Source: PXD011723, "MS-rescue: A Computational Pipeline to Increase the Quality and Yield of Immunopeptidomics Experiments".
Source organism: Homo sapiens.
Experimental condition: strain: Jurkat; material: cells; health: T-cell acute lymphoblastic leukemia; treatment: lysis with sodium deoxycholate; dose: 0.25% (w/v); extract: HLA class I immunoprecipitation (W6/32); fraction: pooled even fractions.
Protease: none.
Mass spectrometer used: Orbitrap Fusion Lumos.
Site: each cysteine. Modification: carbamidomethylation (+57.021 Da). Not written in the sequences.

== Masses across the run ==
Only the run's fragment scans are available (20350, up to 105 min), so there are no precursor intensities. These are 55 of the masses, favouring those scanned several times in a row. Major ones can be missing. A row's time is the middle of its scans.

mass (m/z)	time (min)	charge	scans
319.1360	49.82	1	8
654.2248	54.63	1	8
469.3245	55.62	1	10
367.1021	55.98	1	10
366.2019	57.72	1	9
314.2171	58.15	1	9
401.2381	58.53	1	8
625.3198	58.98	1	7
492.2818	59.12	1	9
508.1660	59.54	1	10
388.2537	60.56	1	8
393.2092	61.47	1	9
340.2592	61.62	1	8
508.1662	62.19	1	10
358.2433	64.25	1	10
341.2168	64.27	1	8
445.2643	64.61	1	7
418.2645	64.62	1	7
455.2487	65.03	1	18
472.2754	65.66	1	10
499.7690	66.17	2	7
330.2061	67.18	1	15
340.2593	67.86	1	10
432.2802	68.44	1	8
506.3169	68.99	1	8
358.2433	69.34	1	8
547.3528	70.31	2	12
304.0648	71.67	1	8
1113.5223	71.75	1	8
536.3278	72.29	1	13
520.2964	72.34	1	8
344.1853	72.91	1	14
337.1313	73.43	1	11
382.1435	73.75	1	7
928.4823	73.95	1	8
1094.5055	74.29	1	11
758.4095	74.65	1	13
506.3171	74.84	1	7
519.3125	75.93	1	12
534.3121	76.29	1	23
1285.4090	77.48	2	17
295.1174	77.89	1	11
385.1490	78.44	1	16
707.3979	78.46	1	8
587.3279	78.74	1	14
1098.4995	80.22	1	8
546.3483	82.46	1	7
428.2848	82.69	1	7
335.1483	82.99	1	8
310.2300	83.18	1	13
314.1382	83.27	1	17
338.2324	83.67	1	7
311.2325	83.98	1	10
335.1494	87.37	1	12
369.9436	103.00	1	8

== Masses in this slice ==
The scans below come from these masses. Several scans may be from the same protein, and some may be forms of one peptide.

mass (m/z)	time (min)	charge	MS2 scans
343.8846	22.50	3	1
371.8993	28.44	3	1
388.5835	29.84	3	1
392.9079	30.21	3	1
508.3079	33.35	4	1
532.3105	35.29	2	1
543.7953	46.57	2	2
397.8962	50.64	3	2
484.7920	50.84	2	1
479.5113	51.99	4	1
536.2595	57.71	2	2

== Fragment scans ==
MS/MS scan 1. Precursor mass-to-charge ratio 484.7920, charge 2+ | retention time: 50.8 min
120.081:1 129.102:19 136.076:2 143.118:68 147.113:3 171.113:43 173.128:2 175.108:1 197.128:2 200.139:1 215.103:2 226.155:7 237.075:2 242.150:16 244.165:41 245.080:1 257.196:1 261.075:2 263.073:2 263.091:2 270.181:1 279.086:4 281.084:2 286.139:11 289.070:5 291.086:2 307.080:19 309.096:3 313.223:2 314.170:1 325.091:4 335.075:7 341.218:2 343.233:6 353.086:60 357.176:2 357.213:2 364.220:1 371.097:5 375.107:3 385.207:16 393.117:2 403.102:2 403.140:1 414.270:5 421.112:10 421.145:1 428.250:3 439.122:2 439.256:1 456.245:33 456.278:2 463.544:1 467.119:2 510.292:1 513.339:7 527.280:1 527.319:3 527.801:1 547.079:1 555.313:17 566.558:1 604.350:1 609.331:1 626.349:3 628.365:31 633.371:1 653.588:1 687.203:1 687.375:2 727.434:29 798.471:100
Labelled peaks:
- 147.113: y_1 +K
- 244.165: y_2 +P
- 343.233: y_3 +V
- 414.270: y_4 +A
- 513.339: y_5 +V
- 628.365: y_6 +D
- 727.434: y_7 +V
- 364.220: y_7++
- 798.471: y_8 +A
- 171.113: b_2 +AV
- 242.150: b_3 +A
- 341.218: b_4 +V
- 456.245: b_5 +D
- 555.313: b_6 +V
- 626.349: b_7 +A
- 129.102: y_1-H2O
- 226.155: y_2-H2O
- 143.118: a_2
- 313.223: a_4
- 428.250: a_5
- 527.319: a_6
- 197.128: int(VP)
- 215.103: int(VD)
- 270.181: int(VAV)
- 286.139: int(AVD)
- 314.170: int(VDV)
- 385.207: int(VAVD)
Peptide: AVAVDVAVPK
Confidence: 0.99
From: Hydroxyacylglutathione hydrolase-like protein (HAGHL, Q6PII5)

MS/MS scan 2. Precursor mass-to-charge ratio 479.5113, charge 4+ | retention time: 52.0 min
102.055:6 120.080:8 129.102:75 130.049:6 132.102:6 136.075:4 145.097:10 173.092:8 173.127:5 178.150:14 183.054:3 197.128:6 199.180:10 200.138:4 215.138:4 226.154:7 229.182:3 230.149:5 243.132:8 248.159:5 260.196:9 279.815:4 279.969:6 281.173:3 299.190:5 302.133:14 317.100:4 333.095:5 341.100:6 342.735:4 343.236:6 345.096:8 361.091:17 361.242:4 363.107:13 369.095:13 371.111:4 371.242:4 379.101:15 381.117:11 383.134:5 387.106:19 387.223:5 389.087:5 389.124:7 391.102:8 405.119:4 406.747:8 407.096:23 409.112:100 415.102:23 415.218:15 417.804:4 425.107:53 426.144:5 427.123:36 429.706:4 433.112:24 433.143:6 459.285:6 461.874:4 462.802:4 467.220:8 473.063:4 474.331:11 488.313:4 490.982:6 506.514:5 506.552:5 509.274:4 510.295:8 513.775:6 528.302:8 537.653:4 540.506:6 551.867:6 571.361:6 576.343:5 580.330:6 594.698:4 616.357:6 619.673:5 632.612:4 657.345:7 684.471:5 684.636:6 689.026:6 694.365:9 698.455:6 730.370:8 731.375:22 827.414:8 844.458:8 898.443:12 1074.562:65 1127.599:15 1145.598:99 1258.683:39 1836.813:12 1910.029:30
Labelled peaks:
- 248.159: y_2 +KT
- 509.274: y_9++
- 1074.562: y_10 +G
- 1145.598: y_11 +A
- 1258.683: y_12 +L
- 694.365: y_13++ +E
- 173.092: b_2 +TA
- 302.133: b_3 +E
- 415.218: b_4 +I
- 528.302: b_5 +L
- 657.345: b_6 +E
- 102.055: y_1-H2O
- 230.149: y_2-H2O
- 510.295: b_5-H2O
- 145.097: a_2
- 387.223: a_4
- 371.242: int(NKK)
Peptide: TAEILELAGNAARDNKKT
Confidence: 0.99
From: Histone H2A type 1 (H2AC11, P0C0S8) (or a close relative)

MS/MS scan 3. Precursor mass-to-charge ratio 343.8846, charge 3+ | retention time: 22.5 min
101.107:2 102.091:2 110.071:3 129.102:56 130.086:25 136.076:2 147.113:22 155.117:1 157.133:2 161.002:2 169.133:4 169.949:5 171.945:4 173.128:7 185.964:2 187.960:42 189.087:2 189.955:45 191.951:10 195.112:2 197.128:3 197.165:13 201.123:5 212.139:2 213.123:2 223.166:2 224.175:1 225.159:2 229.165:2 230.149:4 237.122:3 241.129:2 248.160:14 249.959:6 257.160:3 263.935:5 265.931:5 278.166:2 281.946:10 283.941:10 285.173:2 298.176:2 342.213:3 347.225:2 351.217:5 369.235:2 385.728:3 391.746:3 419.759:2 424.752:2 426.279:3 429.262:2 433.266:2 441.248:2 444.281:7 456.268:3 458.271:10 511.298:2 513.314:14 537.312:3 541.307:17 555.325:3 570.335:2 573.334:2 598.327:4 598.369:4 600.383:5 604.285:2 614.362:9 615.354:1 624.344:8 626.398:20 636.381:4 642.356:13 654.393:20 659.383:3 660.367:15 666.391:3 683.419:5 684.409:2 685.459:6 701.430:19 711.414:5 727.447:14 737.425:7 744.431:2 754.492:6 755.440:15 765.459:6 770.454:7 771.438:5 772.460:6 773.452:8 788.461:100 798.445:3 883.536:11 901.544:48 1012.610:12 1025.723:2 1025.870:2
Labelled peaks:
- 147.113: y_1 +K
- 248.160: y_2 +T
- 347.225: y_3 +V
- 444.281: y_4 +P
- 600.383: y_5 +R
- 701.430: y_6 +T
- 351.217: y_6++
- 788.461: y_7 +S
- 901.544: y_8 +L
- 683.419: b_6
- 342.213: b_6++
- 391.746: b_7++ +V
- 883.536: b_8 +T
- 129.102: y_1-H2O
- 130.086: y_1-NH3
- 230.149: y_2-H2O
- 770.454: y_7-H2O
- 771.438: y_7-NH3
- 385.728: y_7-H2O++
- 224.175: b_2-H2O
- 225.159: b_2-NH3
- 285.173: b_5-NH3++
- 666.391: b_6-NH3
- 765.459: b_7-NH3
- 433.266: b_8-H2O++
- 101.107: a_1
- 298.176: int(PVT)
- 458.271: int(LSTR)
Peptide: KLSTRPVTK
Confidence: 0.99
From: GTPase IMAP family member 6 (GIMAP6, Q6P9H5)

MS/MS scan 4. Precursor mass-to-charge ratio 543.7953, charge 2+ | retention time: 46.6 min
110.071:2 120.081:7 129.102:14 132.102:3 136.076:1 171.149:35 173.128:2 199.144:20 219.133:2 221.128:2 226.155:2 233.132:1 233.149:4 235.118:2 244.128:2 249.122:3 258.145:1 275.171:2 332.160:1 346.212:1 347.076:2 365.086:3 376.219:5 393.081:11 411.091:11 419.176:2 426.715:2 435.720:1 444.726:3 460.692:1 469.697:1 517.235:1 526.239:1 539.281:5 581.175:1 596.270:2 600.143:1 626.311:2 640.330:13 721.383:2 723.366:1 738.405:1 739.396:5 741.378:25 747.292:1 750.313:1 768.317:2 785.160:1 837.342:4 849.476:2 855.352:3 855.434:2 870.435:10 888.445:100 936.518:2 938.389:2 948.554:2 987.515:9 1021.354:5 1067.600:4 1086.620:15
Labelled peaks:
- 275.171: y_2 +QK
- 376.219: y_3 +T
- 539.281: y_4 +Y
- 640.330: y_5 +T
- 741.378: y_6 +T
- 888.445: y_7 +F
- 444.726: y_7++
- 987.515: y_8 +V
- 199.144: b_2 +VV
- 346.212: b_3 +F
- 129.102: y_1-H2O
- 258.145: y_2-NH3
- 723.366: y_6-H2O
- 870.435: y_7-H2O
- 435.720: y_7-H2O++
- 171.149: a_2
- 221.128: int(FT-CO)
- 249.122: int(FT)
- 120.081: imm. F
- 136.076: imm. Y
Peptide: VVFTTYTQK
Confidence: 0.99
From: Golgi to ER traffic protein 4 homolog (GET4, Q7L5D6)

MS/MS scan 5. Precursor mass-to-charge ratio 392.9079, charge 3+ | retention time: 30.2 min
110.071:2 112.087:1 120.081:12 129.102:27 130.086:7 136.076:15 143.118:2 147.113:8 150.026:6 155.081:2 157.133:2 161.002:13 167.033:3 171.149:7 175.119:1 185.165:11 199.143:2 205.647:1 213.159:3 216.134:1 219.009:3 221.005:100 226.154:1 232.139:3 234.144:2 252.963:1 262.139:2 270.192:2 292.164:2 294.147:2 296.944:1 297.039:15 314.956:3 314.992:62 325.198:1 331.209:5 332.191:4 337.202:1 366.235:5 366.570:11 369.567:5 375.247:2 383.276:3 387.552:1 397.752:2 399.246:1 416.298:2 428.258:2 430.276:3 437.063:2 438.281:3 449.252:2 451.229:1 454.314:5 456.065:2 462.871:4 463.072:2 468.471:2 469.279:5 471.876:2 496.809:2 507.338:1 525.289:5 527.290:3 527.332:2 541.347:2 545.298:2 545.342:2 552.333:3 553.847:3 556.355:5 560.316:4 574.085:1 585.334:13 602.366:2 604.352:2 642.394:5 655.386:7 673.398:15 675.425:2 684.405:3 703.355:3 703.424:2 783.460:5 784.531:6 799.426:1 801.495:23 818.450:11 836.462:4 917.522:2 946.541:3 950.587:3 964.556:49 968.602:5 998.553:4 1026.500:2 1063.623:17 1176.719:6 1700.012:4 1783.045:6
Labelled peaks:
- 147.113: y_1 +K
- 262.139: y_2 +D
- 560.316: y_5 +RAA
- 673.398: y_6 +I
- 337.202: y_6++
- 801.495: y_7 +K
- 964.556: y_8 +Y
- 1063.623: y_9 +V
- 213.159: b_2 +IV
- 129.102: y_1-H2O
- 130.086: y_1-NH3
- 655.386: y_6-H2O
- 946.541: y_8-H2O
- 185.165: a_2
- 112.087: imm. R-NH3
- 136.076: imm. Y
Peptide: IVYKIRAADK
Confidence: 0.99
From: ATP synthase F(0) complex subunit j, mitochondrial (ATP5MJ, P56378)

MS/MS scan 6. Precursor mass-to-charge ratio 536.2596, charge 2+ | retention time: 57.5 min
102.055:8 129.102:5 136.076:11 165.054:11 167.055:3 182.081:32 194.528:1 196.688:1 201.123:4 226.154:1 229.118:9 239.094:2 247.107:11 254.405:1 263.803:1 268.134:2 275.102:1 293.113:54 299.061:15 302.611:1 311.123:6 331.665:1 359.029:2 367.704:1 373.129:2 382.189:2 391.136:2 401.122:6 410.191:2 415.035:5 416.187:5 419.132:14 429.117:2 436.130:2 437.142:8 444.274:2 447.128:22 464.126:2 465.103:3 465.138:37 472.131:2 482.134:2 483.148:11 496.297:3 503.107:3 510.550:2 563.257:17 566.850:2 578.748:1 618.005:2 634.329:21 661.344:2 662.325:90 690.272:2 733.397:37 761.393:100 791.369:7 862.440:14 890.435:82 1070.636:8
Labelled peaks: nothing assigned
Peptide: no peptide assigned

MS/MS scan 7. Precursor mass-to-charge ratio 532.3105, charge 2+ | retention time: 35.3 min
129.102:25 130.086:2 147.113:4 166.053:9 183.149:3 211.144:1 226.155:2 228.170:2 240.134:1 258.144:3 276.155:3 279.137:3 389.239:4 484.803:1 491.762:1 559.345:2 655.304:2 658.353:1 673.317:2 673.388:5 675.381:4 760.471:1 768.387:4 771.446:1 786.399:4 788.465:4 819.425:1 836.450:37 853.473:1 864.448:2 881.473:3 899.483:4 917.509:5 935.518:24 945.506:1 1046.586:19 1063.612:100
Labelled peaks:
- 147.113: y_1 +K
- 276.155: y_2 +E
- 389.239: y_3 +L
- 559.345: y_5 +GI
- 673.388: y_6 +N
- 836.450: y_7 +Y
- 935.518: y_8 +V
- 228.170: b_2 +KV
- 675.381: b_6
- 788.465: b_7 +L
- 917.509: b_8 +E
- 129.102: y_1-H2O
- 130.086: y_1-NH3
- 258.144: y_2-H2O
- 819.425: y_7-NH3
- 211.144: b_2-NH3
- 658.353: b_6-NH3
- 771.446: b_7-NH3
- 760.471: a_7
- 1063.612: precursor
Peptide: KVYNGILEK
Confidence: 0.99
From: Stromal interaction molecule 2 (STIM2, Q9P246)

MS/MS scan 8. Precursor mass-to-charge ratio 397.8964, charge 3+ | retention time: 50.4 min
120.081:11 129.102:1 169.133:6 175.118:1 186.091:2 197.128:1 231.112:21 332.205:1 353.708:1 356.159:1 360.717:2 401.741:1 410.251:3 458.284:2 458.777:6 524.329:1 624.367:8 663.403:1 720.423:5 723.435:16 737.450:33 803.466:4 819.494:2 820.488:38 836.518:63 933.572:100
Labelled peaks:
- 524.329: y_4
- 737.450: y_6 +GR
- 836.518: y_7 +V
- 933.572: y_8 +P
- 356.159: b_3 +[Gln->pyro-Glu]-QFP
- 663.403: y_5-NH3
- 332.205: y_5-NH3++
- 720.423: y_6-NH3
- 360.717: y_6-NH3++
- 819.494: y_7-NH3
- 410.251: y_7-NH3++
- 458.777: y_8-NH3++
- 231.112: a_2
- 169.133: int(PV-CO)
- 197.128: int(PV)
- 120.081: imm. F
Peptide: [Gln->pyro-Glu]-QFPVGRVHRL
Confidence: 0.90
From: Histone H2A type 1 (H2AC11, P0C0S8) (or a close relative)

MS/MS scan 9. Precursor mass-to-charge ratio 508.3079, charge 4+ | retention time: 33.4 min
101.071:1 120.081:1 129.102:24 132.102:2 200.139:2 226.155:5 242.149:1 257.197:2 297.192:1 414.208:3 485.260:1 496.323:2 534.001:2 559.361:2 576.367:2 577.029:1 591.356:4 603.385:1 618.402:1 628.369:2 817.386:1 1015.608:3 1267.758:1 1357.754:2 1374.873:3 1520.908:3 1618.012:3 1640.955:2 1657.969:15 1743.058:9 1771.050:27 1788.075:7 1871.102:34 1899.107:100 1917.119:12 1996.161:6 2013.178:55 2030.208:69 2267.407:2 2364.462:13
Labelled peaks:
- 132.102: y_1 +L
- 1374.873: y_11
- 414.208: b_4
- 1267.758: b_11
- 1520.908: b_13 +PR
- 1657.969: b_14 +H
- 1771.050: b_15 +L
- 1899.107: b_16 +Q
- 242.149: y_2-H2O
- 1871.102: y_15-NH3
- 1640.955: b_14-NH3
- 1743.058: a_15
- 1015.608: precursor++
- 2030.208: precursor
- 257.197: int(KK)
- 101.071: imm. Q
Peptide: AARDNKKTRIIPRHLQL
Confidence: 0.90
From: Histone H2A type 1 (H2AC11, P0C0S8) (or a close relative)

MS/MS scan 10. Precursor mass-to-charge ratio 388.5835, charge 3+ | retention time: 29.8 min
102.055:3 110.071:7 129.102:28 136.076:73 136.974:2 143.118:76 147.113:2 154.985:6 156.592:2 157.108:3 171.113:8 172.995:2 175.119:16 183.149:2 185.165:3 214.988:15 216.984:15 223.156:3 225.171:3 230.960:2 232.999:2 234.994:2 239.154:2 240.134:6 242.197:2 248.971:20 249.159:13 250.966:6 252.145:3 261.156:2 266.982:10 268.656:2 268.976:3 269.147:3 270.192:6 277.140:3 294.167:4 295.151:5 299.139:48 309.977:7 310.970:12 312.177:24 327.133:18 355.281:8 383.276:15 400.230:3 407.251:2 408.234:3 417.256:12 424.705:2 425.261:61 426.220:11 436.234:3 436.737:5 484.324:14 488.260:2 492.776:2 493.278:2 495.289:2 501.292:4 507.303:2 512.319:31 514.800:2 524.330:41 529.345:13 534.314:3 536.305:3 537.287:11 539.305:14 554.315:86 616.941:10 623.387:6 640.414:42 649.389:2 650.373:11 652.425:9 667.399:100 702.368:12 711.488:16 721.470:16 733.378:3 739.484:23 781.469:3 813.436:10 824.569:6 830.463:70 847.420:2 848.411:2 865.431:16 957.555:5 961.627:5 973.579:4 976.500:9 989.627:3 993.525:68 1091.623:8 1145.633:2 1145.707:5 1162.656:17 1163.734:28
Labelled peaks:
- 175.119: y_1 +R
- 312.177: y_2 +H
- 156.592: y_2++
- 425.261: y_3 +I
- 524.330: y_4 +V
- 652.425: y_5 +K
- 781.469: y_6 +E
- 270.192: b_2 +RI
- 383.276: b_3 +I
- 512.319: b_4 +E
- 640.414: b_5 +K
- 739.484: b_6 +V
- 989.627: b_8 +IH
- 157.108: y_1-H2O
- 294.167: y_2-H2O
- 295.151: y_2-NH3
- 407.251: y_3-H2O
- 408.234: y_3-NH3
- 507.303: y_4-NH3
- 495.289: b_4-NH3
- 623.387: b_5-NH3
- 721.470: b_6-H2O
- 242.197: a_2
- 355.281: a_3
- 484.324: a_4
- 711.488: a_6
- 961.627: a_8
- 1163.734: precursor
- 102.055: imm. E
- 110.071: imm. H
Peptide: RIIEKVIHR
Confidence: 0.99
From: DNA replication licensing factor MCM6 (MCM6, Q14566)

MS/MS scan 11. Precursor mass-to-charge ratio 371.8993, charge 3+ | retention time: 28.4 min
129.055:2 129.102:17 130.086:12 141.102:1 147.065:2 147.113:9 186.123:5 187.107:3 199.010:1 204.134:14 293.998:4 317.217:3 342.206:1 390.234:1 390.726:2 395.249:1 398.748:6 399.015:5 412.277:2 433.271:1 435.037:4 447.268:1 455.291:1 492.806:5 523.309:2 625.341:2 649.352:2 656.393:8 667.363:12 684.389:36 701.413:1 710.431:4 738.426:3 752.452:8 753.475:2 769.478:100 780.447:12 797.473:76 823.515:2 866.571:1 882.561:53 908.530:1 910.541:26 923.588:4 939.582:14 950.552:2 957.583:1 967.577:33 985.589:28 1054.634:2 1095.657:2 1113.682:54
Labelled peaks:
- 147.113: y_1 +K
- 204.134: y_2 +G
- 317.217: y_3 +L
- 957.583: y_8
- 797.473: b_6
- 967.577: b_8 +LG
- 129.102: y_1-H2O
- 130.086: y_1-NH3
- 186.123: y_2-H2O
- 187.107: y_2-NH3
- 523.309: b_4-NH3
- 780.447: b_6-NH3
- 390.234: b_6-H2O++
- 390.726: b_6-NH3++
- 447.268: b_7-NH3++
- 950.552: b_8-NH3
- 769.478: a_6
- 939.582: a_8
- 1113.682: precursor
Peptide: RVQRKELGK
Confidence: 0.99
From: Protein phosphatase 1H (PPM1H, Q9ULR3)

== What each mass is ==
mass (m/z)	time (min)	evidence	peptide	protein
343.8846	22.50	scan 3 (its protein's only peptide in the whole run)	KLSTRPVTK	GIMAP6 (rests on one peptide)
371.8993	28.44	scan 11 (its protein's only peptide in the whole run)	RVQRKELGK	PPM1H (rests on one peptide)
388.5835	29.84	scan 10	RIIEKVIHR	MCM6
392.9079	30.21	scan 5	IVYKIRAADK	ATP5MJ
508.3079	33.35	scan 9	AARDNKKTRIIPRHLQL	H2AC11 (or a close relative)
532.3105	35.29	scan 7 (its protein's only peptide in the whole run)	KVYNGILEK	STIM2 (rests on one peptide)
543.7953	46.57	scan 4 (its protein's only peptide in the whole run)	VVFTTYTQK	GET4 (rests on one peptide)
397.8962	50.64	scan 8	[Gln->pyro-Glu]-QFPVGRVHRL	H2AC11 (or a close relative)
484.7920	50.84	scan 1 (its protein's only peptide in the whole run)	AVAVDVAVPK	HAGHL (rests on one peptide)
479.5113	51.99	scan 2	TAEILELAGNAARDNKKT	H2AC11 (or a close relative)
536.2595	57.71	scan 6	unlabelled	-

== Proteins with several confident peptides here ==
- Scans 2, 8 and 9: 3 peptides of Histone H2A type 1 (H2AC11, P0C0S8). These scans cover residues 25-34 and 60-86 of its 130 residues. Each could also come from a close relative.